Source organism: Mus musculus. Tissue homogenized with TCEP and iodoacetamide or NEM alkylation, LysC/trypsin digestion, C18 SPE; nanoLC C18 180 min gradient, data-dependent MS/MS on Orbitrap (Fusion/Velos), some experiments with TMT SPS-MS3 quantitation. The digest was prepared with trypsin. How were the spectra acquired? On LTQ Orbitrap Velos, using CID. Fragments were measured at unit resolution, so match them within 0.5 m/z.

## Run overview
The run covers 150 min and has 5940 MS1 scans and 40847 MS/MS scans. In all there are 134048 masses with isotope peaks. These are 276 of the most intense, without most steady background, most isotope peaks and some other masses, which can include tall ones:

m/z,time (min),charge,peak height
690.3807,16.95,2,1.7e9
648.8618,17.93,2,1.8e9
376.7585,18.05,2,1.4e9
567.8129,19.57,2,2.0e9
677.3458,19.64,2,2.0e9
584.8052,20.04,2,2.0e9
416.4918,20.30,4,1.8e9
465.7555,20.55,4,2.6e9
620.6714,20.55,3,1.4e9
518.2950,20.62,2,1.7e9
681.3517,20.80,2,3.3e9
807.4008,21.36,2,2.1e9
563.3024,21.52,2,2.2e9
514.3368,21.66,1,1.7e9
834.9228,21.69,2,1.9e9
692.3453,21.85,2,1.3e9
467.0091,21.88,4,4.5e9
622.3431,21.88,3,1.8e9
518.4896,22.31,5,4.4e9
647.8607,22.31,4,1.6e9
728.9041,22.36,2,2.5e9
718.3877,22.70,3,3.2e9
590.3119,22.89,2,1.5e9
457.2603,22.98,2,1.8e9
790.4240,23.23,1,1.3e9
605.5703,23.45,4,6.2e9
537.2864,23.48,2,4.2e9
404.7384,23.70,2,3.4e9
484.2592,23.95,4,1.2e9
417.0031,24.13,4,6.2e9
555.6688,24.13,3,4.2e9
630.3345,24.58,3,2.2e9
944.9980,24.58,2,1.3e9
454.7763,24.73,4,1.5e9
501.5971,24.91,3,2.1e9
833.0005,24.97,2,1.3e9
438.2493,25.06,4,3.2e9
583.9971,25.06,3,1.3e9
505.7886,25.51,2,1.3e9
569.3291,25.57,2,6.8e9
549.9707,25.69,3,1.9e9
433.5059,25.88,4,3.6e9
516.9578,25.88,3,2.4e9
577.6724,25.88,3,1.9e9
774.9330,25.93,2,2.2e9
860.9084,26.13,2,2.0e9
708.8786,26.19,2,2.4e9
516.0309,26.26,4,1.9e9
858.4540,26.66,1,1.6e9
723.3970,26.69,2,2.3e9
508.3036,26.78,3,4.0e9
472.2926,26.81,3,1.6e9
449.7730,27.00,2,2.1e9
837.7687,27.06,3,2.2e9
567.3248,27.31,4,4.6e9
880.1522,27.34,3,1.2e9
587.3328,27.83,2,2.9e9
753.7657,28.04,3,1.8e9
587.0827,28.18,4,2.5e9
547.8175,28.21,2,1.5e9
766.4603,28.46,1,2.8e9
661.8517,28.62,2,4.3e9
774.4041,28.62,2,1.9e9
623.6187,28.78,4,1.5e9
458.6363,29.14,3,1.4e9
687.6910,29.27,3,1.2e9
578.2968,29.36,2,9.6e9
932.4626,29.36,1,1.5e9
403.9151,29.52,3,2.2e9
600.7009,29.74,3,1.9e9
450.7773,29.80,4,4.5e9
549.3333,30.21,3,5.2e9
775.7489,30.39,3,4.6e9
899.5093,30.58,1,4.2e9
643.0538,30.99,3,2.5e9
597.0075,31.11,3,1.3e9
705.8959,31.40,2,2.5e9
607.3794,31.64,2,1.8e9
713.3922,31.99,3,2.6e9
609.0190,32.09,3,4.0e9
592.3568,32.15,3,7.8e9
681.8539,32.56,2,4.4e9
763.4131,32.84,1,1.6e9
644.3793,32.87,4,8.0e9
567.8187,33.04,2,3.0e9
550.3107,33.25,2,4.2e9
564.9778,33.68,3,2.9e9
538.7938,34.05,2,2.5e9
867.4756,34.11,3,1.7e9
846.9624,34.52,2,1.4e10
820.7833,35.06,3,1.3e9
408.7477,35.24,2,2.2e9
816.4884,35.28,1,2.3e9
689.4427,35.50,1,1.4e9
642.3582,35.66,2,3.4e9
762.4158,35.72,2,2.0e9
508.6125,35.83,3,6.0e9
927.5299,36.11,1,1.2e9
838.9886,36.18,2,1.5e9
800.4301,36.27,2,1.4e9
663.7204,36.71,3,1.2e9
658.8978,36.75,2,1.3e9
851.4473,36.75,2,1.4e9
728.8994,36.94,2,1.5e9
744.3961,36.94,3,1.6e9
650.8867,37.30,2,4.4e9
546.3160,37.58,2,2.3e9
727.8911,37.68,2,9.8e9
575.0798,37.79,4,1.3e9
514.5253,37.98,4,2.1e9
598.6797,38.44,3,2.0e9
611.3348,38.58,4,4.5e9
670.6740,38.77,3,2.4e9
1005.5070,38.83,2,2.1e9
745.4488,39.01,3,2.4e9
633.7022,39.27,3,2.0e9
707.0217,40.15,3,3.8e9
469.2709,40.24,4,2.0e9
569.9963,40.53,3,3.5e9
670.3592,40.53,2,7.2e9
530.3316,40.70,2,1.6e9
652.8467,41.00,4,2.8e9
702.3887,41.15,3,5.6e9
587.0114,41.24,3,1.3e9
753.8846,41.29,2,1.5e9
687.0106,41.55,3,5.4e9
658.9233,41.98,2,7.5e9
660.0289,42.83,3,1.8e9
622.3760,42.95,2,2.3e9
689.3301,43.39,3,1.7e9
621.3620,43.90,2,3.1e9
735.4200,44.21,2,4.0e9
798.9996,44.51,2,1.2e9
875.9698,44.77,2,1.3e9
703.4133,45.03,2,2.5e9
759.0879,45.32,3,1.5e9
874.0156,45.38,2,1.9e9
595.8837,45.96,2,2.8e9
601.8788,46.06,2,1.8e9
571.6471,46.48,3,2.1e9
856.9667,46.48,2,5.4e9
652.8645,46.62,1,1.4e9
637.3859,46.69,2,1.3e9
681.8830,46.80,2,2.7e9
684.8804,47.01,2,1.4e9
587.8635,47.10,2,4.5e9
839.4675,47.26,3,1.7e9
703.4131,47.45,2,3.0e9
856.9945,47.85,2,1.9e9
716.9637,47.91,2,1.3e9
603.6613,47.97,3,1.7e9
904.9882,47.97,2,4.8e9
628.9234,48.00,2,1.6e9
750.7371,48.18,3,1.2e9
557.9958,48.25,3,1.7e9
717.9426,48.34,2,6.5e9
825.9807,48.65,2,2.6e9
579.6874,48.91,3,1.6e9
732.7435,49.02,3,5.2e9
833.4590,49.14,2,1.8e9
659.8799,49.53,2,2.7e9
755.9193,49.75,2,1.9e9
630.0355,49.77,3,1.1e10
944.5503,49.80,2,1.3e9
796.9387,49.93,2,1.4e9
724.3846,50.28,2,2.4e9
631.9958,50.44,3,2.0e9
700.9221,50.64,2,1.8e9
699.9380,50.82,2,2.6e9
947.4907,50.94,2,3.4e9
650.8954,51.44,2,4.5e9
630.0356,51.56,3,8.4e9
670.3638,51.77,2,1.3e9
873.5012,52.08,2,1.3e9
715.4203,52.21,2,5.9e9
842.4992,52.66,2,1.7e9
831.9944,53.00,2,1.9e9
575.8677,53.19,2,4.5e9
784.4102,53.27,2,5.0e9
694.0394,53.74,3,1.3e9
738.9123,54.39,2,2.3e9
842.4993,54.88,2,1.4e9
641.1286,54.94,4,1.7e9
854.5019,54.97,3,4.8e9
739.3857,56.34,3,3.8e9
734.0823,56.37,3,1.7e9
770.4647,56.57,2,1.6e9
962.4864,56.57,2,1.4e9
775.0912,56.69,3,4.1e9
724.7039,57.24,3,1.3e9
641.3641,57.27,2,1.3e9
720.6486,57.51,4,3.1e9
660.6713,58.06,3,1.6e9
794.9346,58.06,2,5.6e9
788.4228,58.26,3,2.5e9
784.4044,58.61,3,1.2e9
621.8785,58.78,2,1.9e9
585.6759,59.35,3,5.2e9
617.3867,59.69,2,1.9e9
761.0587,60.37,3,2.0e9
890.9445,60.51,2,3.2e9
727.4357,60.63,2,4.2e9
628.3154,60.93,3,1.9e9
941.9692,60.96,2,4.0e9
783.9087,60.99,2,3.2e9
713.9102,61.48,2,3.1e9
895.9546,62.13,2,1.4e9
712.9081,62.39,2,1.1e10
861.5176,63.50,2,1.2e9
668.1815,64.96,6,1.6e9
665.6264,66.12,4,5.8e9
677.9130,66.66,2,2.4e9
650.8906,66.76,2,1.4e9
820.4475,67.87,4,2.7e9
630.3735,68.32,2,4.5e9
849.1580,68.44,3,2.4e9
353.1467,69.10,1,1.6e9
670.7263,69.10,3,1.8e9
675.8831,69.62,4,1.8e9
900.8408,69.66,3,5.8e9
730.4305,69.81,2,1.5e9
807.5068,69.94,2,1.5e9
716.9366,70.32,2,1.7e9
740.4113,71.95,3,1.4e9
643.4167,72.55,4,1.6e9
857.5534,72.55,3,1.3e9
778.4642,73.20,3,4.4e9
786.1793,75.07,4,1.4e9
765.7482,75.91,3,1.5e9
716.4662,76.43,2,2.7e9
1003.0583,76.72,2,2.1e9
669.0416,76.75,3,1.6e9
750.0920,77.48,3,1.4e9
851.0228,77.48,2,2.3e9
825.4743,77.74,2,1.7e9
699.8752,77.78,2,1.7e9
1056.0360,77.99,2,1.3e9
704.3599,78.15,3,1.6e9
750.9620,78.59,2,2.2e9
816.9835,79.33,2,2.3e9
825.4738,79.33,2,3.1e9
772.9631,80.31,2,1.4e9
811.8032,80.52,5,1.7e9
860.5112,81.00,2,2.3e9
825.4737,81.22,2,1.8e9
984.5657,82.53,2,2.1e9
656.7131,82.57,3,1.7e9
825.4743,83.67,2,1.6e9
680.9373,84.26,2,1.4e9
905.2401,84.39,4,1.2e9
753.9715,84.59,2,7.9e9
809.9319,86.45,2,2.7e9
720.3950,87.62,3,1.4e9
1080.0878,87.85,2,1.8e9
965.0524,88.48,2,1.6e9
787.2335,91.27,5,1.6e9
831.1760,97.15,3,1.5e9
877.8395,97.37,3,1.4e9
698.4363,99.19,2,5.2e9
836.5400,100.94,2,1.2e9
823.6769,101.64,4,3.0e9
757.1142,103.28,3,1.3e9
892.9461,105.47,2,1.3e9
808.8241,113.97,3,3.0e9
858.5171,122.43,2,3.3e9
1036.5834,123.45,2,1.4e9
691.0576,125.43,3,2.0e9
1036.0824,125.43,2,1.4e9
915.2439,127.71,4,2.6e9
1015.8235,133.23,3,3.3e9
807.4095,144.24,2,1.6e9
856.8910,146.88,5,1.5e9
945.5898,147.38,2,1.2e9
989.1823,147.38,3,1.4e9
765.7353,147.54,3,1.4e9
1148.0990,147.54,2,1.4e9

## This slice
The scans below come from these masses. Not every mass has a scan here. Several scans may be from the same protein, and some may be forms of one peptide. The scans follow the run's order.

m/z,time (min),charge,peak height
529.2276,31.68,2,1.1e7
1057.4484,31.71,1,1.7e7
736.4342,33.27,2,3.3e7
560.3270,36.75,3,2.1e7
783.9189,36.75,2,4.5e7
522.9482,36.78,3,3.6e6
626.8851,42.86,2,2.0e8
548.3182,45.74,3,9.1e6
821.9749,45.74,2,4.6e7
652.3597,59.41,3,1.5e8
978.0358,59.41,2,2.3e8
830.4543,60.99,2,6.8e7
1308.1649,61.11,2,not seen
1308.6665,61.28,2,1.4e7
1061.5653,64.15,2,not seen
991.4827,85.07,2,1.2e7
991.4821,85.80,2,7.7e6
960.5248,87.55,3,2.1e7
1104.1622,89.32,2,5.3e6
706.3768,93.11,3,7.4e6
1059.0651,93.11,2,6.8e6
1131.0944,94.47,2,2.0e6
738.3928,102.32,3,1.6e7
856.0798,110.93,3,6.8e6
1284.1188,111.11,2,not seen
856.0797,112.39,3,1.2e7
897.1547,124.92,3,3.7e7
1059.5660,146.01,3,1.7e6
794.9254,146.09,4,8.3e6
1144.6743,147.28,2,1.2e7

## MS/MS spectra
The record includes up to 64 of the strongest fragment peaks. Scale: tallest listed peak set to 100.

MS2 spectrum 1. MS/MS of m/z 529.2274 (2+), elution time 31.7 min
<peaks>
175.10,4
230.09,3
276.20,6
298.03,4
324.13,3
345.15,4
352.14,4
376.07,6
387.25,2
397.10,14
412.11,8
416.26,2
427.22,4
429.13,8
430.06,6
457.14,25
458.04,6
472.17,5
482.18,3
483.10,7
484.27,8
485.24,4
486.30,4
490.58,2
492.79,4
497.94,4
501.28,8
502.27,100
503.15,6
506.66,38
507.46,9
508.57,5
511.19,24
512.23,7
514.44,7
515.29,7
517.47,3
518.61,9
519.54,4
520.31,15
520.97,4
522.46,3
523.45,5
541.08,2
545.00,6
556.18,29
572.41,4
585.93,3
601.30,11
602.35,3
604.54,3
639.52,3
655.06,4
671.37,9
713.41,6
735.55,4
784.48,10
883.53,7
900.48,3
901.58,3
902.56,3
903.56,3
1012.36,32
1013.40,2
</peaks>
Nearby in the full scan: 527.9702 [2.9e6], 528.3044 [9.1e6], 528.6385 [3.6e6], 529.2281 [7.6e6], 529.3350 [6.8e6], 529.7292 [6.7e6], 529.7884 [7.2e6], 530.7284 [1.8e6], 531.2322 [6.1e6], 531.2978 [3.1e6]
Leading candidate: C[+125.0477]C[+125.0477]VPETR, probability 90%
Ions assigned: 175.10 [y1]; 276.20 [y2]; 387.25 [y3-H2O]; 429.13 [a2]; 457.14 [b2]; 458.04 [b2+i]; 484.27 [y4-H2O]; 502.27 [y4]; 503.15 [y4+i]; 520.31 [prec-H2O²⁺]; 556.18 [b3]; 601.30 [y5]; 602.35 [y5+i]

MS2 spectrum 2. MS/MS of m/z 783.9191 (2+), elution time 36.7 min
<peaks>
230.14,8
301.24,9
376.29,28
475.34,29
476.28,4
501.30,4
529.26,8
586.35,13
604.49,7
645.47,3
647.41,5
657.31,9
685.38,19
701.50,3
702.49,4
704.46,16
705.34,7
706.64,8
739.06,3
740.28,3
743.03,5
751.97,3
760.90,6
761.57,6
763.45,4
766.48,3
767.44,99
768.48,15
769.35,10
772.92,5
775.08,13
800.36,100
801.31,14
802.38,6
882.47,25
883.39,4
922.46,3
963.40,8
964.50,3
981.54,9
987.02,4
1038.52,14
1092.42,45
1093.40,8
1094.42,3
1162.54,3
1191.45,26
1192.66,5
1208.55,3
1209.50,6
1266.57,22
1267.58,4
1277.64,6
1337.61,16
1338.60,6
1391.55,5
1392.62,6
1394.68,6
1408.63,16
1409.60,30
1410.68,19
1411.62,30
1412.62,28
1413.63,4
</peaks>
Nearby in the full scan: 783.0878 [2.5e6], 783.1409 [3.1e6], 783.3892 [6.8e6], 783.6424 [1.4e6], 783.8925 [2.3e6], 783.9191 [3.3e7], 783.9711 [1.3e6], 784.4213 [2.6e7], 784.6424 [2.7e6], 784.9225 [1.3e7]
Leading candidate: [+229.1629]-AC[+125.0477]GVDYEVK[+229.1629], probability 99%
Ions assigned: 301.24 [b1]; 376.29 [y1]; 475.34 [y2]; 476.28 [y2+i]; 501.30 [a2]; 529.26 [b2]; 586.35 [b3 or y3-H2O]; 604.49 [y3]; 657.31 [a4]; 685.38 [b4]; 767.44 [y4]; 768.48 [y4+i]; 775.08 [prec-H2O²⁺]; 800.36 [b5]; 801.31 [b5+i]; 882.47 [y5]; 883.39 [y5+i]; 963.40 [b6]; 981.54 [y6]; 1038.52 [y7]; 1092.42 [b7]; 1093.40 [b7+i]; 1191.45 [b8]; 1266.57 [y8]; 1267.58 [y8+i]

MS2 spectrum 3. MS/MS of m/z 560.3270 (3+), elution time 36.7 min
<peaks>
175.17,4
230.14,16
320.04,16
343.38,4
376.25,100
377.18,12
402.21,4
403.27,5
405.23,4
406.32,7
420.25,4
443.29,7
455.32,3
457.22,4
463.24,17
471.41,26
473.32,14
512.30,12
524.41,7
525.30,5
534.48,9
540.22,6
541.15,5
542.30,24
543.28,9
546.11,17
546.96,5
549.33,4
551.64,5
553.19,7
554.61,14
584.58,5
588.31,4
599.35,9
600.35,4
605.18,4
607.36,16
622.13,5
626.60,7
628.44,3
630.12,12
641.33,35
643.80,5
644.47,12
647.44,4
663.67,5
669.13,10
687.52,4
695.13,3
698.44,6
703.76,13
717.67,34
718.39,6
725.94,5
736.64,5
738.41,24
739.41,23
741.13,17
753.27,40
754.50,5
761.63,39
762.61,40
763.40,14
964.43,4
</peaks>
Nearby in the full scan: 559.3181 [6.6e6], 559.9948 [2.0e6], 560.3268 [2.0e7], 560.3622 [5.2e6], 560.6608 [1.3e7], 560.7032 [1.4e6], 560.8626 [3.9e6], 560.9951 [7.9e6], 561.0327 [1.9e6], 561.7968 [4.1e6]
Leading candidate: [+229.1629]-LQQVSRPTFFAR, probability 99%
Ions assigned: 175.17 [y1]; 343.38 [b1]; 376.25 [y3-NH3]; 377.18 [y3-NH3+i]; 443.29 [a2]; 471.41 [b2 or b6²⁺]; 540.22 [y4]; 554.61 [prec-H2O³⁺]; 599.35 [b3]; 600.35 [b3+i]; 641.33 [y5]; 669.13 [y11²⁺]; 698.44 [b4]; 717.67 [b10²⁺]; 738.41 [y6]; 753.27 [b11²⁺]

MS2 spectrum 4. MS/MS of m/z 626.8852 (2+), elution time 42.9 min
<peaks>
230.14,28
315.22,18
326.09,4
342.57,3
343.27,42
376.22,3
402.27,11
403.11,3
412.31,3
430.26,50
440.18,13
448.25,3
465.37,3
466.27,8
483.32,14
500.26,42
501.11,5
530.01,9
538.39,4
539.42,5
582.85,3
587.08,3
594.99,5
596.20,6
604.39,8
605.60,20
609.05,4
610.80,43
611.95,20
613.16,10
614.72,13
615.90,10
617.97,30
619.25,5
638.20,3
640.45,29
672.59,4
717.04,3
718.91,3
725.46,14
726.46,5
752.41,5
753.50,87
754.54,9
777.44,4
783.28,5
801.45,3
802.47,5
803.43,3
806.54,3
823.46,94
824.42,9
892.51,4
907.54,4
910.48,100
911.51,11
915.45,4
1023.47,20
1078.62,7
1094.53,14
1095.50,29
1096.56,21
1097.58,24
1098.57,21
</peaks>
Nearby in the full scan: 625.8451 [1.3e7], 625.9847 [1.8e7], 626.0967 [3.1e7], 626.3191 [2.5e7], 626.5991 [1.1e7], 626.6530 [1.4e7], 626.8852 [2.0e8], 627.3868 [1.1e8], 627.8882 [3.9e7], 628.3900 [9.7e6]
Leading candidate: [+229.1629]-LSPLLPGGGGR, probability 99%
Ions assigned: 315.22 [a1]; 343.27 [b1]; 402.27 [a2]; 412.31 [b2-H2O]; 430.26 [b2]; 483.32 [y6-NH3]; 500.26 [y6]; 501.11 [y6+i]; 617.97 [prec-H2O²⁺]; 640.45 [b4]; 725.46 [a5]; 753.50 [b5]; 754.54 [b5+i]; 806.54 [y9-NH3]; 823.46 [y9]; 824.42 [y9+i]; 892.51 [y10-H2O]; 907.54 [b7]; 910.48 [y10]; 911.51 [y10+i]; 1078.62 [b10]

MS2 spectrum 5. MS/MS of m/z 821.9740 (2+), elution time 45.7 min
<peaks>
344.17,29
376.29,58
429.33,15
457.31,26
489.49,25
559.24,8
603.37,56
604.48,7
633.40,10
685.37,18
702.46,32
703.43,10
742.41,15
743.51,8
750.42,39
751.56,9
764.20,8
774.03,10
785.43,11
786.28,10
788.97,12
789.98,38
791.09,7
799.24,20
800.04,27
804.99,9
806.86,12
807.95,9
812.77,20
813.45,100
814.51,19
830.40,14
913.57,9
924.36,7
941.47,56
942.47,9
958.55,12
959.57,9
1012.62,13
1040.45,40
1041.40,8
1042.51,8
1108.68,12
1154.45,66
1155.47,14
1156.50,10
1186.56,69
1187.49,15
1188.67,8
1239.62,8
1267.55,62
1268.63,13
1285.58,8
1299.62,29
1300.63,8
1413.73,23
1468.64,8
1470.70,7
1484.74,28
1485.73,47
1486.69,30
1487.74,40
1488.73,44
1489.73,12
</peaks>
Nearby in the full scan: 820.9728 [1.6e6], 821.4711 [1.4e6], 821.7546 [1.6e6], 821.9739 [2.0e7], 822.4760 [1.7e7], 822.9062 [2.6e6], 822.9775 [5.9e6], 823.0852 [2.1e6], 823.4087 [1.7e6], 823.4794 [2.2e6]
Leading candidate: [+229.1629]-NIC[+125.0477]QQVNIK[+229.1629], probability 99%
Ions assigned: 344.17 [b1]; 376.29 [y1]; 429.33 [a2]; 457.31 [b2]; 489.49 [y2]; 603.37 [y3]; 604.48 [y3+i]; 685.37 [b3]; 702.46 [y4]; 703.43 [y4+i]; 785.43 [a4]; 812.77 [prec-H2O²⁺]; 830.40 [y5]; 924.36 [b5-NH3]; 941.47 [b5]; 942.47 [b5+i]; 958.55 [y6]; 959.57 [y6+i]; 1040.45 [b6]; 1041.40 [b6+i]; 1154.45 [b7]; 1155.47 [b7+i]; 1186.56 [y7]; 1187.49 [y7+i]; 1239.62 [a8]; 1267.55 [b8]; 1268.63 [b8+i]; 1299.62 [y8]; 1300.63 [y8+i]

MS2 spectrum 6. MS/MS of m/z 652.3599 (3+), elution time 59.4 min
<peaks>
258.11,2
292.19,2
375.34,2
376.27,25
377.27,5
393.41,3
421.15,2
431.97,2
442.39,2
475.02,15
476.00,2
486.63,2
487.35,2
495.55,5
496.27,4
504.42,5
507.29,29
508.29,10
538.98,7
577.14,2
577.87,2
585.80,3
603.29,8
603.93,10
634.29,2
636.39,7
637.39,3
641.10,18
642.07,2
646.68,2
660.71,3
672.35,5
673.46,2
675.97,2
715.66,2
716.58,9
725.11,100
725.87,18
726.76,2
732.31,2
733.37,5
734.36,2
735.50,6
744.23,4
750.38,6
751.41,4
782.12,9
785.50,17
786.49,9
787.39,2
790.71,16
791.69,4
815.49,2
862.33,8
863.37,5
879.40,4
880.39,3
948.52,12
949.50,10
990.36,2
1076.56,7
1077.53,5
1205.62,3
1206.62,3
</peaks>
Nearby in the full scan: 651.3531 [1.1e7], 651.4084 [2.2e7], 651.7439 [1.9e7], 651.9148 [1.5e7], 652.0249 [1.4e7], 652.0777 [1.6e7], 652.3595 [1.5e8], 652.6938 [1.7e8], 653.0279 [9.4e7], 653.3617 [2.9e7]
Leading candidate: [+229.1629]-VITELYQENEMK[+229.1629], probability 99%
Ions assigned: 376.27 [y1]; 377.27 [y1+i]; 475.02 [b6²⁺]; 504.42 [y6²⁺]; 507.29 [y2]; 508.29 [y2+i]; 538.98 [b7²⁺]; 585.80 [y7²⁺]; 603.29 [b8²⁺]; 636.39 [y3]; 637.39 [y3+i]; 672.35 [b4]; 673.46 [b4+i]; 725.11 [b10²⁺]; 732.31 [y4-H2O]; 733.37 [y4-NH3]; 734.36 [y4-NH3+i]; 750.38 [y4]; 785.50 [b5]; 786.49 [b5+i]; 790.71 [b11²⁺]; 862.33 [y5-NH3]; 863.37 [y5-NH3+i]; 879.40 [y5]; 948.52 [b6]; 1076.56 [b7]; 1077.53 [b7+i]; 1205.62 [b8]; 1206.62 [b8+i]

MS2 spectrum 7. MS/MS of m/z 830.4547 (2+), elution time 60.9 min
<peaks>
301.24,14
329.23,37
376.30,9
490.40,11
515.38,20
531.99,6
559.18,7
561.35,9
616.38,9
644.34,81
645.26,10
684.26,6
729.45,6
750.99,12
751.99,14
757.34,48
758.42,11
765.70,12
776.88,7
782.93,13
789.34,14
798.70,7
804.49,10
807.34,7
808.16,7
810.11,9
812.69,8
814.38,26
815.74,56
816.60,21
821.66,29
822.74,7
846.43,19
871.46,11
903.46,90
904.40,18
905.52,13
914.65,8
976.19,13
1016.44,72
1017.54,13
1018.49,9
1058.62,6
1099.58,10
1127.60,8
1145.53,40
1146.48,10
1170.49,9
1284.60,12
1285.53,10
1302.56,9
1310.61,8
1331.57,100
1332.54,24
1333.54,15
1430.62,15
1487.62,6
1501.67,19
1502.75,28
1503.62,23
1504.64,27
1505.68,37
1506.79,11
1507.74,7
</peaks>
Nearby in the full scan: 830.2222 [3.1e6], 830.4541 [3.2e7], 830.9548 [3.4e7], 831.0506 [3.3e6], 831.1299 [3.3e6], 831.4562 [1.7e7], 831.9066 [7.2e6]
Leading candidate: [+229.1629]-VWELGGC[+125.0477]ANK[+229.1629], probability 99%
Ions assigned: 301.24 [a1]; 329.23 [b1]; 376.30 [y1]; 490.40 [y2]; 515.38 [b2]; 561.35 [y3]; 616.38 [a3]; 644.34 [b3]; 645.26 [b3+i]; 729.45 [a4]; 757.34 [b4]; 758.42 [b4+i]; 789.34 [y4]; 814.38 [b5]; 821.66 [prec-H2O²⁺]; 846.43 [y5]; 871.46 [b6]; 903.46 [y6]; 904.40 [y6+i]; 1016.44 [y7]; 1017.54 [y7+i]; 1099.58 [b7]; 1127.60 [y8-H2O]; 1145.53 [y8]; 1146.48 [y8+i]; 1170.49 [b8]; 1284.60 [b9]; 1285.53 [b9+i]; 1331.57 [y9]; 1332.54 [y9+i]

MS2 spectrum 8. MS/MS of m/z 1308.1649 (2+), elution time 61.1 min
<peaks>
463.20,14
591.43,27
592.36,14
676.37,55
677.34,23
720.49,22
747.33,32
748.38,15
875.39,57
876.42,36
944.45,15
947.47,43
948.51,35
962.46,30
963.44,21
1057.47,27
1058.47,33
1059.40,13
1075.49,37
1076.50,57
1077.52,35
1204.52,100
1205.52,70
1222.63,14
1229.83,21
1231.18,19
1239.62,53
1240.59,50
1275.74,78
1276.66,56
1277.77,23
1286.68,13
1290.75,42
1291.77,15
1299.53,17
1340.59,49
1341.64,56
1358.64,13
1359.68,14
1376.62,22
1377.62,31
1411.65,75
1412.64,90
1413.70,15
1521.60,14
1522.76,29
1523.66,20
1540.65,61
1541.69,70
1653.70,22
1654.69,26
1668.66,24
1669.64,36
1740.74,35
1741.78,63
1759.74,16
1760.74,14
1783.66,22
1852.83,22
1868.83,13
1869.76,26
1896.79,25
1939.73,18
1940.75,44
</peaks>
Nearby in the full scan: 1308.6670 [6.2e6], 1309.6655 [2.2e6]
Leading candidate: [+229.1629]-ESTEAQSLEATYENLEQSK[+229.1629], probability 99%
Ions assigned: 463.20 [y2]; 591.43 [y3]; 676.37 [b4]; 677.34 [b4+i]; 720.49 [y4]; 747.33 [b5]; 748.38 [b5+i]; 875.39 [b6]; 876.42 [b6+i]; 944.45 [b7-H2O]; 947.47 [y6]; 962.46 [b7]; 963.44 [b7+i]; 1057.47 [b8-H2O]; 1058.47 [b8-NH3]; 1059.40 [b8-NH3+i]; 1075.49 [b8]; 1076.50 [y7]; 1077.52 [y7+i]; 1204.52 [b9]; 1205.52 [b9+i]; 1222.63 [y8-NH3]; 1239.62 [y8]; 1240.59 [y8+i]; 1340.59 [y9]; 1358.64 [b11-H2O]; 1359.68 [b11-NH3]; 1376.62 [b11]; 1411.65 [y10]; 1521.60 [b12-H2O]; 1522.76 [y11-H2O or b12-NH3]; 1540.65 [y11]; 1541.69 [y11+i]; 1653.70 [y12]; 1654.69 [y12+i]; 1668.66 [b13]; 1740.74 [y13]; 1868.83 [y14]

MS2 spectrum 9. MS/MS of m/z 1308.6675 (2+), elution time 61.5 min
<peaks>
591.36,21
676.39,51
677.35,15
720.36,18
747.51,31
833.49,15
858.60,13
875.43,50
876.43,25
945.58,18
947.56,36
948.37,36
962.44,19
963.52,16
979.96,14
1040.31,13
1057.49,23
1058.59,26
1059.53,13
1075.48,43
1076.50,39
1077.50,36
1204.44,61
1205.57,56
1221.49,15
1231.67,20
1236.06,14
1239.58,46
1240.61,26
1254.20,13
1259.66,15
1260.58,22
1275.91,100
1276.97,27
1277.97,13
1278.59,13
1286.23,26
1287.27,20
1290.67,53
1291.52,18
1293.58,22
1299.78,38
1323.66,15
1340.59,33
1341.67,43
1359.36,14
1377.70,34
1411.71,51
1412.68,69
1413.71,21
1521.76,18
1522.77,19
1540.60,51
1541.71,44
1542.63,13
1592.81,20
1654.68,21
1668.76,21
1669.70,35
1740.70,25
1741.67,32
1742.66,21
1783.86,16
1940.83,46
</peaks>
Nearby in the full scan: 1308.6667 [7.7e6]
Leading candidate: [+229.1629]-ESTEAQSLEATYENLEQSK[+229.1629] via the M+1 peak, probability 98%
Ions assigned: 591.36 [y3]; 676.39 [b4]; 677.35 [b4+i]; 720.36 [y4]; 747.51 [b5]; 833.49 [y5]; 875.43 [b6]; 876.43 [b6+i]; 945.58 [b7-NH3]; 947.56 [y6]; 962.44 [b7]; 1057.49 [b8-H2O]; 1058.59 [b8-NH3 or y7-H2O]; 1075.48 [b8]; 1204.44 [b9]; 1205.57 [b9+i]; 1239.58 [y8]; 1240.61 [y8+i]; 1323.66 [y9-NH3]; 1340.59 [y9]; 1411.71 [y10]; 1521.76 [b12-H2O]; 1522.77 [b12-NH3 or y11-H2O]; 1540.60 [y11]; 1541.71 [y11+i]; 1668.76 [b13]; 1740.70 [y13]; 1741.67 [y13+i]

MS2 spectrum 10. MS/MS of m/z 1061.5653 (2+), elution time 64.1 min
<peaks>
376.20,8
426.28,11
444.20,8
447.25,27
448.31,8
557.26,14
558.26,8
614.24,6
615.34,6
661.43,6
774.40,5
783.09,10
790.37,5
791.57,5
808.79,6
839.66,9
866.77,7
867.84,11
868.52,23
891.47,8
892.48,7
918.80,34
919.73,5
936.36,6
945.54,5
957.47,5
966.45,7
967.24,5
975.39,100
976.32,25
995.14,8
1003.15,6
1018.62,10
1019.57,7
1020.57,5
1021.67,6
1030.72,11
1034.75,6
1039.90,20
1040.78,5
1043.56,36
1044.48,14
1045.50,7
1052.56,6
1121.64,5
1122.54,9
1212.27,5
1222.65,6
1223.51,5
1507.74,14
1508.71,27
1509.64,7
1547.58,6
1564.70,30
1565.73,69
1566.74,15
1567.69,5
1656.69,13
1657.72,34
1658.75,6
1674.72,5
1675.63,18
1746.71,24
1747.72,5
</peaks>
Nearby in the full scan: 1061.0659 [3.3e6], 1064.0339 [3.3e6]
Leading candidate: no confident match

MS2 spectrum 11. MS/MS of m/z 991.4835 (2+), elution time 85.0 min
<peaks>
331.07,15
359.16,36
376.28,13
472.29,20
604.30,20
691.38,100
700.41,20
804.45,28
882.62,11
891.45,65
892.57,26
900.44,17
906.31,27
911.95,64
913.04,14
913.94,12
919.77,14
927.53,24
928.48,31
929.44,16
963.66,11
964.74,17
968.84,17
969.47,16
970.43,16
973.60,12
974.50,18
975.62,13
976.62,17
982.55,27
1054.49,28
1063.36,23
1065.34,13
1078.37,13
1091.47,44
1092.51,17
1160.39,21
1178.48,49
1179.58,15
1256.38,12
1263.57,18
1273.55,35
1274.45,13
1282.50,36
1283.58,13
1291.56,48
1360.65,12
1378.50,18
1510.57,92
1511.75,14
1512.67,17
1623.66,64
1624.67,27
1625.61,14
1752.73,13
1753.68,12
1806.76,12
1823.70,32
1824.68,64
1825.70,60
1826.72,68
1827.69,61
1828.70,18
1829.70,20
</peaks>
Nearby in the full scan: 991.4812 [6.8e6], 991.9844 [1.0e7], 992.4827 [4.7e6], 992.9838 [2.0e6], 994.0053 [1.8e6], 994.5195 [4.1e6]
Leading candidate: [+229.1629]-EIC[+125.0477]C[+125.0477]YSISC[+125.0477]K[+229.1629], probability 99%
Ions assigned: 331.07 [a1]; 359.16 [b1]; 376.28 [y1]; 472.29 [b2]; 604.30 [y2]; 691.38 [y3]; 700.41 [b3]; 804.45 [y4]; 891.45 [y5]; 892.57 [y5+i]; 900.44 [a4]; 928.48 [b4]; 929.44 [b4+i]; 982.55 [prec-H2O²⁺]; 1054.49 [y6]; 1091.47 [b5]; 1092.51 [b5+i]; 1160.39 [b6-H2O]; 1178.48 [b6]; 1179.58 [b6+i]; 1263.57 [a7]; 1273.55 [b7-H2O]; 1274.45 [b7-H2O+i]; 1282.50 [y7]; 1283.58 [y7+i]; 1291.56 [b7]; 1360.65 [b8-H2O]; 1378.50 [b8]; 1510.57 [y8]; 1511.75 [y8+i]; 1623.66 [y9]; 1624.67 [y9+i]

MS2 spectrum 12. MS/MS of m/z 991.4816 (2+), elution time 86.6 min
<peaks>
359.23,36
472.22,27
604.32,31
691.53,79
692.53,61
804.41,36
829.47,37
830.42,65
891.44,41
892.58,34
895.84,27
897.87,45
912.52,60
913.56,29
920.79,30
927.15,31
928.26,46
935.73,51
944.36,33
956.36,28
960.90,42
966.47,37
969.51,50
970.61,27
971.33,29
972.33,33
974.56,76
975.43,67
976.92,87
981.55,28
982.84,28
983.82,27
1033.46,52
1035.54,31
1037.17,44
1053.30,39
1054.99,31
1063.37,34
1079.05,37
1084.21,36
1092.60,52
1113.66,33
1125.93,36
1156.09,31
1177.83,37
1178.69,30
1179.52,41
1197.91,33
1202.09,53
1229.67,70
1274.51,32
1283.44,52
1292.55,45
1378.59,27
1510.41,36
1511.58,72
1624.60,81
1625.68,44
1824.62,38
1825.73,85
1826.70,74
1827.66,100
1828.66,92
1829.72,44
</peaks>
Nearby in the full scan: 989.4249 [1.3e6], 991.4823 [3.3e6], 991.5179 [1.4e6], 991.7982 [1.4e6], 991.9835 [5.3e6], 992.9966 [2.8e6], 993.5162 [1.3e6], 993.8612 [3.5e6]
The same precursor as scan 11, but 2 min later. Recurring here: that scan's b2, b4, b8, y2, y3, y4, y5 and y8.
Leading candidate: [+229.1629]-EIC[+125.0477]C[+125.0477]YSISC[+125.0477]K[+229.1629], probability 90%
Ions assigned: 359.23 [b1]; 472.22 [b2]; 604.32 [y2]; 691.53 [y3]; 804.41 [y4]; 891.44 [y5]; 928.26 [b4]; 1378.59 [b8]; 1510.41 [y8]

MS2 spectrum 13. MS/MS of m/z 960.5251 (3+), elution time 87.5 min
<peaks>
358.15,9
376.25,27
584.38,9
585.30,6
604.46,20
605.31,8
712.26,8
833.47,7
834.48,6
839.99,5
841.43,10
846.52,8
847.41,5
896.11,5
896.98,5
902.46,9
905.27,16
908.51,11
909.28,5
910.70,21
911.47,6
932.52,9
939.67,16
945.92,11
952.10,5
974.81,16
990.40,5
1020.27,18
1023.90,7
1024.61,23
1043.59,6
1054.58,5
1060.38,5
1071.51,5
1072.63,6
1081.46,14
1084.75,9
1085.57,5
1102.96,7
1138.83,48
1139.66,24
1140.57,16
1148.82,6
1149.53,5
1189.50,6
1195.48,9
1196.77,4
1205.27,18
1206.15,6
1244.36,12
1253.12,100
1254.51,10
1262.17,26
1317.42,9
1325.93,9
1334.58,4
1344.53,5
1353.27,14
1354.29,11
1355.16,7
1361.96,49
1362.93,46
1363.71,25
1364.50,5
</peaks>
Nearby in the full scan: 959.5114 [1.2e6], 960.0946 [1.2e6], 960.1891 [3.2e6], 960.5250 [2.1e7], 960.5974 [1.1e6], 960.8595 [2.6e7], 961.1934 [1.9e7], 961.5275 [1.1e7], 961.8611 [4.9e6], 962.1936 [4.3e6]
Leading candidate: [+229.1629]-QLLQETEMMK[+229.1629]EQVNDLDK[+229.1629], probability 99%
Ions assigned: 358.15 [b1]; 376.25 [y1]; 584.38 [b3]; 604.46 [y3]; 605.31 [y3+i]; 712.26 [b4]; 833.47 [y5]; 841.43 [b5]; 896.11 [y11-H2O²⁺]; 905.27 [y11²⁺]; 910.70 [b11²⁺]; 932.52 [y6]; 974.81 [b12²⁺]; 1020.27 [y13²⁺]; 1054.58 [b7-NH3]; 1060.38 [y7]; 1071.51 [b7]; 1081.46 [b14²⁺]; 1084.75 [y14²⁺]; 1138.83 [b15²⁺]; 1148.82 [y15²⁺]; 1189.50 [y8]; 1195.48 [b16²⁺]; 1205.27 [y16²⁺]; 1253.12 [b17²⁺]

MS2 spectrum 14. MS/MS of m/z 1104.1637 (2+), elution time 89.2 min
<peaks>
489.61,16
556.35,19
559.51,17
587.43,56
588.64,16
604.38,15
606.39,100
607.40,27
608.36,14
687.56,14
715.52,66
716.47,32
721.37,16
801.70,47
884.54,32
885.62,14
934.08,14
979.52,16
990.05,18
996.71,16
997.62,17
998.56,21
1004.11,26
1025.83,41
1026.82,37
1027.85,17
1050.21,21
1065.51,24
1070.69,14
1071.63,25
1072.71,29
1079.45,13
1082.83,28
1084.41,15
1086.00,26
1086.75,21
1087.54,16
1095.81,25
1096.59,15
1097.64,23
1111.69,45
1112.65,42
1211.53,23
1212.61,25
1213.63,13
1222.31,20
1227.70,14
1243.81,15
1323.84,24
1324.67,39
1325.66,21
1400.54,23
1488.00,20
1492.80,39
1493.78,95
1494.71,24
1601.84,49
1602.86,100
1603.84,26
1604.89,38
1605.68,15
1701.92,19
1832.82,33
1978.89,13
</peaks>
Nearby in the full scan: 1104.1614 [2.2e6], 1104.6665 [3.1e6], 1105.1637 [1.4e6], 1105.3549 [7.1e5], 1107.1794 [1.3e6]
Leading candidate: [+229.1629]-K[+229.1629]QPALDVLYDVMK[+229.1629], probability 99%
Ions assigned: 556.35 [b6²⁺]; 559.51 [a1]; 587.43 [b1]; 606.39 [y3]; 607.40 [y3+i]; 687.56 [a2]; 715.52 [b2]; 716.47 [b2+i]; 721.37 [y4]; 801.70 [b10²⁺]; 884.54 [y5]; 885.62 [y5+i]; 979.52 [y6-H2O or b5-NH3]; 996.71 [b5]; 997.62 [y6]; 1096.59 [y7]; 1111.69 [b6]; 1211.53 [y8]; 1323.84 [b8]; 1324.67 [y9]; 1325.66 [y9+i]; 1492.80 [y11]; 1601.84 [b10]

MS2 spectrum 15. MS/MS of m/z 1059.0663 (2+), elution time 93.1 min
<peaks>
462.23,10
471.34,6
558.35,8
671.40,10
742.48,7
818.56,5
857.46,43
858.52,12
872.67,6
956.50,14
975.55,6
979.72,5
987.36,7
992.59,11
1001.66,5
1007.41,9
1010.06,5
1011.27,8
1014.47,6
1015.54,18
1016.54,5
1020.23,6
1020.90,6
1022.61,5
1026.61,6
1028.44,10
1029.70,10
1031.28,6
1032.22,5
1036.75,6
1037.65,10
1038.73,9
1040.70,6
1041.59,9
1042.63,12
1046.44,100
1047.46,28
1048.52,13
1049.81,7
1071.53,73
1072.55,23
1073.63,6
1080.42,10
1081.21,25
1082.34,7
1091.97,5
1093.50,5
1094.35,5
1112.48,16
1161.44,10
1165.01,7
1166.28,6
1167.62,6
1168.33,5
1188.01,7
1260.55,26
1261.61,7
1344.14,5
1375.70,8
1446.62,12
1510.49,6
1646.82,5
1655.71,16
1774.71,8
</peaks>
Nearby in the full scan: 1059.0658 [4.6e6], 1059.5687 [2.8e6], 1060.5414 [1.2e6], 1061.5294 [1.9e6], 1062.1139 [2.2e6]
Leading candidate: [+229.1629]-IGASLADVDPMQLDTSVR, probability 99%
Ions assigned: 462.23 [y4]; 471.34 [b3]; 558.35 [b4]; 671.40 [b5]; 742.48 [b6]; 818.56 [y7]; 857.46 [b7]; 858.52 [b7+i]; 956.50 [b8]; 1028.44 [y9-H2O]; 1046.44 [y9]; 1047.46 [y9+i]; 1071.53 [b9]; 1072.55 [b9+i]; 1161.44 [y10]; 1260.55 [y11]; 1261.61 [y11+i]; 1375.70 [y12]; 1446.62 [y13]; 1646.82 [y15]; 1655.71 [b14]; 1774.71 [y17]

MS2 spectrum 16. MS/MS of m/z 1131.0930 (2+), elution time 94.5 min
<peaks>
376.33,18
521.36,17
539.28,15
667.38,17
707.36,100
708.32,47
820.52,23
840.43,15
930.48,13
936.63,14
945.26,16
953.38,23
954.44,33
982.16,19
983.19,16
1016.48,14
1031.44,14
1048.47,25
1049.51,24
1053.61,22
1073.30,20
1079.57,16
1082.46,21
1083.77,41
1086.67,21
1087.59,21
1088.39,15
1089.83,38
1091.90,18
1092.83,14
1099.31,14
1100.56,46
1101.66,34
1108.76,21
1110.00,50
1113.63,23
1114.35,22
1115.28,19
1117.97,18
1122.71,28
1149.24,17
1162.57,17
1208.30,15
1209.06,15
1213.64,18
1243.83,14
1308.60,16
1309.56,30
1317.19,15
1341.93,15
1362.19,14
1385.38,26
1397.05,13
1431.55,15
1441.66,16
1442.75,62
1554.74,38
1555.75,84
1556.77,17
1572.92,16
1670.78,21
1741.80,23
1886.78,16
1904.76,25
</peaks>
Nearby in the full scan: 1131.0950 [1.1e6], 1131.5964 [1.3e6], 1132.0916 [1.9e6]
Leading candidate: [+229.1629]-QYADIC[+125.0477]LFNTAQYK[+229.1629], probability 99%
Ions assigned: 376.33 [y1]; 521.36 [b2]; 539.28 [y2]; 667.38 [y3]; 707.36 [b4]; 708.32 [b4+i]; 820.52 [b5]; 953.38 [y6]; 1031.44 [b6-NH3]; 1048.47 [b6]; 1100.56 [y7]; 1101.66 [y7+i]; 1213.64 [y8]; 1308.60 [b8]; 1441.66 [y9]; 1554.74 [y10]

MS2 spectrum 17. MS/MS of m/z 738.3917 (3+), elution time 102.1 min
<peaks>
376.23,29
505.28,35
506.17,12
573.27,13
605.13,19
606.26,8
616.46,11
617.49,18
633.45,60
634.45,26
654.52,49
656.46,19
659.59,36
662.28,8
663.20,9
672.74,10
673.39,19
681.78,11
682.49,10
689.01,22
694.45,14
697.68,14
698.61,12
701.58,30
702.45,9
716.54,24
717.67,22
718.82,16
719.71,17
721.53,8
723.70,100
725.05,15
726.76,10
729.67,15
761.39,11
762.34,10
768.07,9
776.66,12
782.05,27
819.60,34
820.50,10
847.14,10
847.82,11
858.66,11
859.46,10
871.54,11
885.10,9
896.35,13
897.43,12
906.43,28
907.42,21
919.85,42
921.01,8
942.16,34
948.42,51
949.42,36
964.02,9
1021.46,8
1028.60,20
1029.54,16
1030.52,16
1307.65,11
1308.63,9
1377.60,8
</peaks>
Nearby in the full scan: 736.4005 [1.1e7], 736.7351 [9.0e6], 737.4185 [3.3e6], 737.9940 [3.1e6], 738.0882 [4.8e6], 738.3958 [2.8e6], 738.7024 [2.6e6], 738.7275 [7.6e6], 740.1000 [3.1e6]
Leading candidate: [+229.1629]-EDVDFLPYVSWQEK[+229.1629], probability 99%
Ions assigned: 376.23 [y1]; 505.28 [y2]; 506.17 [y2+i]; 573.27 [b3]; 633.45 [y8²⁺ or y3]; 654.52 [b9²⁺]; 689.01 [b10-H2O²⁺]; 782.05 [b11-H2O²⁺]; 819.60 [y4]; 820.50 [y4+i]; 906.43 [y5]; 919.85 [b13²⁺]; 948.42 [b6]; 949.42 [b6+i]; 1307.65 [b9]; 1308.63 [b9+i]

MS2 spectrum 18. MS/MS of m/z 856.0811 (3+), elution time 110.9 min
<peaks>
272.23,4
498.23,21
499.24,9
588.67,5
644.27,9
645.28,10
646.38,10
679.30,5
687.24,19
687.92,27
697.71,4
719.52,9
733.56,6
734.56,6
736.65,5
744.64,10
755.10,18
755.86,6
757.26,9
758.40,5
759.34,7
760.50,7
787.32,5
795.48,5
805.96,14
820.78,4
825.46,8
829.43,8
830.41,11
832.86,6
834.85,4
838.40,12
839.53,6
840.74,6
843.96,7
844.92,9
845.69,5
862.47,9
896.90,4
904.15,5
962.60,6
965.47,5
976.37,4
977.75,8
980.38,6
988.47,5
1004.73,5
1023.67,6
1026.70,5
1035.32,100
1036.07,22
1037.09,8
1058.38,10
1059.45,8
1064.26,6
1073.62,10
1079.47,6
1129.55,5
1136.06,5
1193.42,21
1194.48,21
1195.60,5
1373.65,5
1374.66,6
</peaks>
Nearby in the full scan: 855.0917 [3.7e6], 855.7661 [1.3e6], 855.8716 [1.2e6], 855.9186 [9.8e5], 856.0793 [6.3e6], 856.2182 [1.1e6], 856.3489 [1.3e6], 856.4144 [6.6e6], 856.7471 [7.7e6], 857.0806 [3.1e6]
Leading candidate: [+229.1629]-VQYLEDTDPFAC[+125.0477]ANFPEPR, probability 99%
Ions assigned: 272.23 [y2]; 498.23 [y4]; 499.24 [y4+i]; 645.28 [y5]; 687.24 [y11²⁺]; 719.52 [b10²⁺]; 744.64 [y12²⁺]; 755.10 [b11²⁺]; 759.34 [y6]; 795.48 [y13²⁺]; 830.41 [y7]; 843.96 [y14-H2O²⁺]; 862.47 [b5]; 1035.32 [b15²⁺]; 1058.38 [y8]; 1059.45 [y8+i]; 1129.55 [y9]; 1193.42 [b8]; 1373.65 [y11]

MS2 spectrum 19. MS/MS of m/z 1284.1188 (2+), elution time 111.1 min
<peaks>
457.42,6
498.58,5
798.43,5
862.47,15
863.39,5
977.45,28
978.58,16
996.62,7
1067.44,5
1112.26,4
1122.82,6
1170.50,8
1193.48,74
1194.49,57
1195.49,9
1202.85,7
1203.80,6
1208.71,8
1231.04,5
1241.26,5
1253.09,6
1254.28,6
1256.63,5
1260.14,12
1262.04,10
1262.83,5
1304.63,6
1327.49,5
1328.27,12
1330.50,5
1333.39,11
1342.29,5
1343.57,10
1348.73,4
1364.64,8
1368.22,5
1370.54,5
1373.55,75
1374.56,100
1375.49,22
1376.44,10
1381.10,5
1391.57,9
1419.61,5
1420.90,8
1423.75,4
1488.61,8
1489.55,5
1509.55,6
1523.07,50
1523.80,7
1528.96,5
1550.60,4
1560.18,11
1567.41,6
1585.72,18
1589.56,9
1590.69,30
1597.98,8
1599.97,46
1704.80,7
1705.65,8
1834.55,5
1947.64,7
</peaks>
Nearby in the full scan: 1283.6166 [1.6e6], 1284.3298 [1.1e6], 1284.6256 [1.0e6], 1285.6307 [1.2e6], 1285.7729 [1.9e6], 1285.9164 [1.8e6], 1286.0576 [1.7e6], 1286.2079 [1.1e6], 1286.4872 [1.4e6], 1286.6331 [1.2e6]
Leading candidate: [+229.1629]-VQYLEDTDPFAC[+125.0477]ANFPEPR via the M+1 peak, probability 75% / another sequence or form, probability 25%
Ions assigned: 457.42 [b2]; 862.47 [b5]; 863.39 [b5+i]; 977.45 [b6]; 978.58 [b6+i]; 1193.48 [b8]; 1194.49 [b8+i]; 1373.55 [y11]; 1419.61 [b10-H2O]; 1488.61 [y12]; 1489.55 [y12+i]; 1589.56 [y13]; 1704.80 [y14]; 1705.65 [y14+i]

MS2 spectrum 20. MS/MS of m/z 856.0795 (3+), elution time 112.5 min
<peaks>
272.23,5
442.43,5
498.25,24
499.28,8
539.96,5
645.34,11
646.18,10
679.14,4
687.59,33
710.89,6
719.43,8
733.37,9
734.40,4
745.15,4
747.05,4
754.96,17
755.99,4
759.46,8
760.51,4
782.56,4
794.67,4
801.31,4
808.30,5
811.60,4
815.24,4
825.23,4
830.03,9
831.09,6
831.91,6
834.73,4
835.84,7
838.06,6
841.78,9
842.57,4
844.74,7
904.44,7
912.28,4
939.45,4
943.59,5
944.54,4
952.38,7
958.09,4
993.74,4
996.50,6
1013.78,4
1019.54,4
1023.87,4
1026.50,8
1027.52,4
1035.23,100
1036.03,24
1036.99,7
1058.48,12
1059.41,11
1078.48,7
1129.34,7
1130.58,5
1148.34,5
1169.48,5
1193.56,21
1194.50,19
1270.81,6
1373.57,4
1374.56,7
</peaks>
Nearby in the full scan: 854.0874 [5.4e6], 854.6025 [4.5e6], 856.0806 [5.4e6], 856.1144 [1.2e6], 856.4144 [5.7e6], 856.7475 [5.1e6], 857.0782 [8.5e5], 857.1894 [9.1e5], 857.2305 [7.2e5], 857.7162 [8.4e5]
The same precursor as scan 18, but 2 min later. Shared peaks include scan 18's b15²⁺, y2, y4, y5, y6, y8, y11 and y11²⁺.
Leading candidate: [+229.1629]-VQYLEDTDPFAC[+125.0477]ANFPEPR, probability 99%
Ions assigned: 272.23 [y2]; 498.25 [y4]; 499.28 [y4+i]; 645.34 [y5]; 687.59 [y11²⁺]; 719.43 [b10²⁺]; 733.37 [b4]; 734.40 [b4+i]; 754.96 [b11²⁺]; 759.46 [y6]; 760.51 [y6+i]; 904.44 [b13²⁺]; 952.38 [b14-H2O²⁺]; 1035.23 [b15²⁺]; 1058.48 [y8]; 1078.48 [b7]; 1193.56 [b8]; 1194.50 [b8+i]; 1373.57 [y11]

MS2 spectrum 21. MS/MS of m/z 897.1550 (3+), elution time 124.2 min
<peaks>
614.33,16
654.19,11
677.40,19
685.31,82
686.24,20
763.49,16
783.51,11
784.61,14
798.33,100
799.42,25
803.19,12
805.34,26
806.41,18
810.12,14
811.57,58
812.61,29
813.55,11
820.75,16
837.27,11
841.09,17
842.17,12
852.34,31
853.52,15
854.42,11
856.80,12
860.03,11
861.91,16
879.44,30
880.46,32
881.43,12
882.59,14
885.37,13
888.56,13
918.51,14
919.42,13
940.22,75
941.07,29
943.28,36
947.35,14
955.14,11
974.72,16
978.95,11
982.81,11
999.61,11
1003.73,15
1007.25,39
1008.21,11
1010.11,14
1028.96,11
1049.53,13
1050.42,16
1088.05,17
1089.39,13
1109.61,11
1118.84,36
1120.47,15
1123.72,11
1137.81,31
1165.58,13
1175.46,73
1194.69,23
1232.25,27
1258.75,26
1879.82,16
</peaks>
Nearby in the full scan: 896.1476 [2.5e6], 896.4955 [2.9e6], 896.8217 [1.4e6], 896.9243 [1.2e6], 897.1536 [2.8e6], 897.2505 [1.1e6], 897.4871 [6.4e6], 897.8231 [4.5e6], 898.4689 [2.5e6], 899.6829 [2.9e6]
Leading candidate: NLILK[+229.1629]PGGSLDGMDMLQNFLQR, probability 90%
Ions assigned: 677.40 [y5]; 763.49 [b13²⁺]; 805.34 [y6]; 811.57 [b5]; 812.61 [b5+i]; 882.59 [y16-H2O²⁺]; 918.51 [y7]; 940.22 [y17²⁺]; 943.28 [b16²⁺]; 1007.25 [b17²⁺]; 1049.53 [y8]; 1109.61 [b9]; 1118.84 [y18²⁺]; 1137.81 [b19²⁺]; 1175.46 [y19²⁺]

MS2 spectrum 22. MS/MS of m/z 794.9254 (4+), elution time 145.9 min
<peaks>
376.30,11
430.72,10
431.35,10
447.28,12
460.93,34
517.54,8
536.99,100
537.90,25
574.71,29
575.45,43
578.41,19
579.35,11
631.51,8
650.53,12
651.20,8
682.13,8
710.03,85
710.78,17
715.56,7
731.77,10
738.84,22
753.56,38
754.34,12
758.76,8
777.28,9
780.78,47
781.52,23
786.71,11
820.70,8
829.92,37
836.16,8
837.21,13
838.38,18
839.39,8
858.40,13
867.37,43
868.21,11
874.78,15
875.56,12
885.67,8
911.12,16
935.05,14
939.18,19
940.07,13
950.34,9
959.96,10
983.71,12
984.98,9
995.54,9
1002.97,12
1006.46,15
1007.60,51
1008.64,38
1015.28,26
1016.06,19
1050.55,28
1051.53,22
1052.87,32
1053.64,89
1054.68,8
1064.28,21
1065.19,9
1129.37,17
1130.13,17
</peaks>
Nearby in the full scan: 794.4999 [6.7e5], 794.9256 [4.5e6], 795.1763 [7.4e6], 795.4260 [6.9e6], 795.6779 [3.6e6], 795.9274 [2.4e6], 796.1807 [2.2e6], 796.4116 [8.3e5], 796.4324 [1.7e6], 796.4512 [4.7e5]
Leading candidate: [+229.1629]-AFK[+229.1629]DIDIEDLEELDPDFIMAK[+229.1629], carrying a sodium ion in place of a proton (+21.982 Da) at an undetermined site, probability 90%
Ions assigned: 376.30 [y1]; 447.28 [y2]; 460.93 [b4²⁺]; 517.54 [b5²⁺]; 536.99 [y7²⁺]; 578.41 [y3]; 631.51 [b7²⁺]; 715.56 [y10²⁺]; 753.56 [b9²⁺]; 838.38 [y5]; 839.39 [y5+i]; 874.78 [b11²⁺]; 939.18 [b12²⁺]; 995.54 [b13²⁺]; 1015.28 [y15²⁺]; 1052.87 [b14²⁺]; 1129.37 [y17²⁺]

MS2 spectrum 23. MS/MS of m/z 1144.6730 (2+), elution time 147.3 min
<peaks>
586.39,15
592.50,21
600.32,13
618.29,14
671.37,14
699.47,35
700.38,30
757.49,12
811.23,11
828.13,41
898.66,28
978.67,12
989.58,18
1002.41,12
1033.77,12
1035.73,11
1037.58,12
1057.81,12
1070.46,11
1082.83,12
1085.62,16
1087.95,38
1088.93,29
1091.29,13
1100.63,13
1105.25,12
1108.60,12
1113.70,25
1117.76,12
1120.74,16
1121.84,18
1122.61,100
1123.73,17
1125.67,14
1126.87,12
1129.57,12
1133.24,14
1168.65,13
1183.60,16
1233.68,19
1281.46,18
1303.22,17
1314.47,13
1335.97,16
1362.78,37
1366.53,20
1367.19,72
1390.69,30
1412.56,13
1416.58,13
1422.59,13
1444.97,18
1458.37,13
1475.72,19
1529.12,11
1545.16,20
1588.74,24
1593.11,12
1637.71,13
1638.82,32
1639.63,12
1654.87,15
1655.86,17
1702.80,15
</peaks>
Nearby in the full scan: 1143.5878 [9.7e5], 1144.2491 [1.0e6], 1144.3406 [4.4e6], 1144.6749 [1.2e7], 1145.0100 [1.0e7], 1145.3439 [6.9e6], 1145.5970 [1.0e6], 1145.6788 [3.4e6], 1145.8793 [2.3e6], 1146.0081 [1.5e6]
Leading candidate: [+229.1629]-VSSDNQFLLELIGGPLK[+229.1629], probability 99%
Ions assigned: 586.39 [y3]; 600.32 [b4-H2O]; 618.29 [b4]; 1037.58 [y8-H2O]; 1168.65 [y9]; 1233.68 [b9]; 1362.78 [b10]; 1475.72 [b11]; 1588.74 [b12]; 1702.80 [b14]

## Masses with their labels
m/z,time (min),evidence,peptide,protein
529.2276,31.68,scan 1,C[+125.0477]C[+125.0477]VPETR,Nln (or a close relative)
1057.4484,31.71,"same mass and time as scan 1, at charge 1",C[+125.0477]C[+125.0477]VPETR,Nln (or a close relative)
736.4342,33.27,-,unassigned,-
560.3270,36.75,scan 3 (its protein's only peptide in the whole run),[+229.1629]-LQQVSRPTFFAR,Xylt2 (rests on one peptide)
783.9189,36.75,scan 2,[+229.1629]-AC[+125.0477]GVDYEVK[+229.1629],Arrb1
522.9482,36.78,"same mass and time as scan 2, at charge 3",[+229.1629]-AC[+125.0477]GVDYEVK[+229.1629],Arrb1
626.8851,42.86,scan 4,[+229.1629]-LSPLLPGGGGR,Mia2
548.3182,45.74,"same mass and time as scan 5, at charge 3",[+229.1629]-NIC[+125.0477]QQVNIK[+229.1629],Eif3a
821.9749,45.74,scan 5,[+229.1629]-NIC[+125.0477]QQVNIK[+229.1629],Eif3a
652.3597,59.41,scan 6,[+229.1629]-VITELYQENEMK[+229.1629],Mia2
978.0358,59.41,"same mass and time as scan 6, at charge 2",[+229.1629]-VITELYQENEMK[+229.1629],Mia2
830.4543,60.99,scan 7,[+229.1629]-VWELGGC[+125.0477]ANK[+229.1629],Srpra
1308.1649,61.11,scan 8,[+229.1629]-ESTEAQSLEATYENLEQSK[+229.1629],a variant or close relative of Mia2
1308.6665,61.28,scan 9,[+229.1629]-ESTEAQSLEATYENLEQSK[+229.1629] via the M+1 peak,a variant or close relative of Mia2
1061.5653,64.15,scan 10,unassigned,-
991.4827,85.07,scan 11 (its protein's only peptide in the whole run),[+229.1629]-EIC[+125.0477]C[+125.0477]YSISC[+125.0477]K[+229.1629],Arl8b (or a close relative) (rests on one peptide)
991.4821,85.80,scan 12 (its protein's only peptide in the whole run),[+229.1629]-EIC[+125.0477]C[+125.0477]YSISC[+125.0477]K[+229.1629],Arl8b (or a close relative) (rests on one peptide)
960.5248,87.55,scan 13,[+229.1629]-QLLQETEMMK[+229.1629]EQVNDLDK[+229.1629],Mia2
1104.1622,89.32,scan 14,[+229.1629]-K[+229.1629]QPALDVLYDVMK[+229.1629],Eif3a
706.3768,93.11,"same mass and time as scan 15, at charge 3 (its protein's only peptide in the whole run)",[+229.1629]-IGASLADVDPMQLDTSVR,Atad2 (rests on one peptide)
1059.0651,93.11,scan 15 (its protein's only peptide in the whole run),[+229.1629]-IGASLADVDPMQLDTSVR,Atad2 (rests on one peptide)
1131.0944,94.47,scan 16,[+229.1629]-QYADIC[+125.0477]LFNTAQYK[+229.1629],Arrb1
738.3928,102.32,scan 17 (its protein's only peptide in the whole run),[+229.1629]-EDVDFLPYVSWQEK[+229.1629],Parp4 (rests on one peptide)
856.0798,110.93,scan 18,[+229.1629]-VQYLEDTDPFAC[+125.0477]ANFPEPR,Fhod1
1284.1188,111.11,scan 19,[+229.1629]-VQYLEDTDPFAC[+125.0477]ANFPEPR via the M+1 peak (uncertain),"Fhod1, if the peptide is right"
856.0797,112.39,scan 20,[+229.1629]-VQYLEDTDPFAC[+125.0477]ANFPEPR,Fhod1
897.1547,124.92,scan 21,NLILK[+229.1629]PGGSLDGMDMLQNFLQR,Nln
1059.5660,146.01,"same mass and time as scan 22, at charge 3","[+229.1629]-AFK[+229.1629]DIDIEDLEELDPDFIMAK[+229.1629] plus a sodium ion in place of a proton (+21.982 Da), site not determined",Eif3a
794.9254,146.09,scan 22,[+229.1629]-AFK[+229.1629]DIDIEDLEELDPDFIMAK[+229.1629] + a sodium ion in place of a proton (+21.982 Da) (site open),Eif3a
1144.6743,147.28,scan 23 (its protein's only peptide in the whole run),[+229.1629]-VSSDNQFLLELIGGPLK[+229.1629],Thbs2 (rests on one peptide)

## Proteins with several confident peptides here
- Scans 1 and 21: 2 peptides of Neurolysin, mitochondrial (Nln, Q91YP2). These scans cover residues 255-261 and 667-688 of its 704 residues. 1 of the peptides could also come from a close relative.
- Scans 2 and 16: 2 peptides of Beta-arrestin-1 (Arrb1, Q8BWG8). These scans cover residues 139-147 and 237-250 of its 418 residues.
- Scans 4, 6, 8, 9 and 13: 4 peptides of Melanoma inhibitory activity protein 2 (Mia2, Q91ZV0) or of its close relatives.
- Scans 5, 14 and 22: 3 peptides of Eukaryotic translation initiation factor 3 subunit A (Eif3a, P23116). These scans cover residues 24-36, 76-84 and 652-672 of its 1344 residues.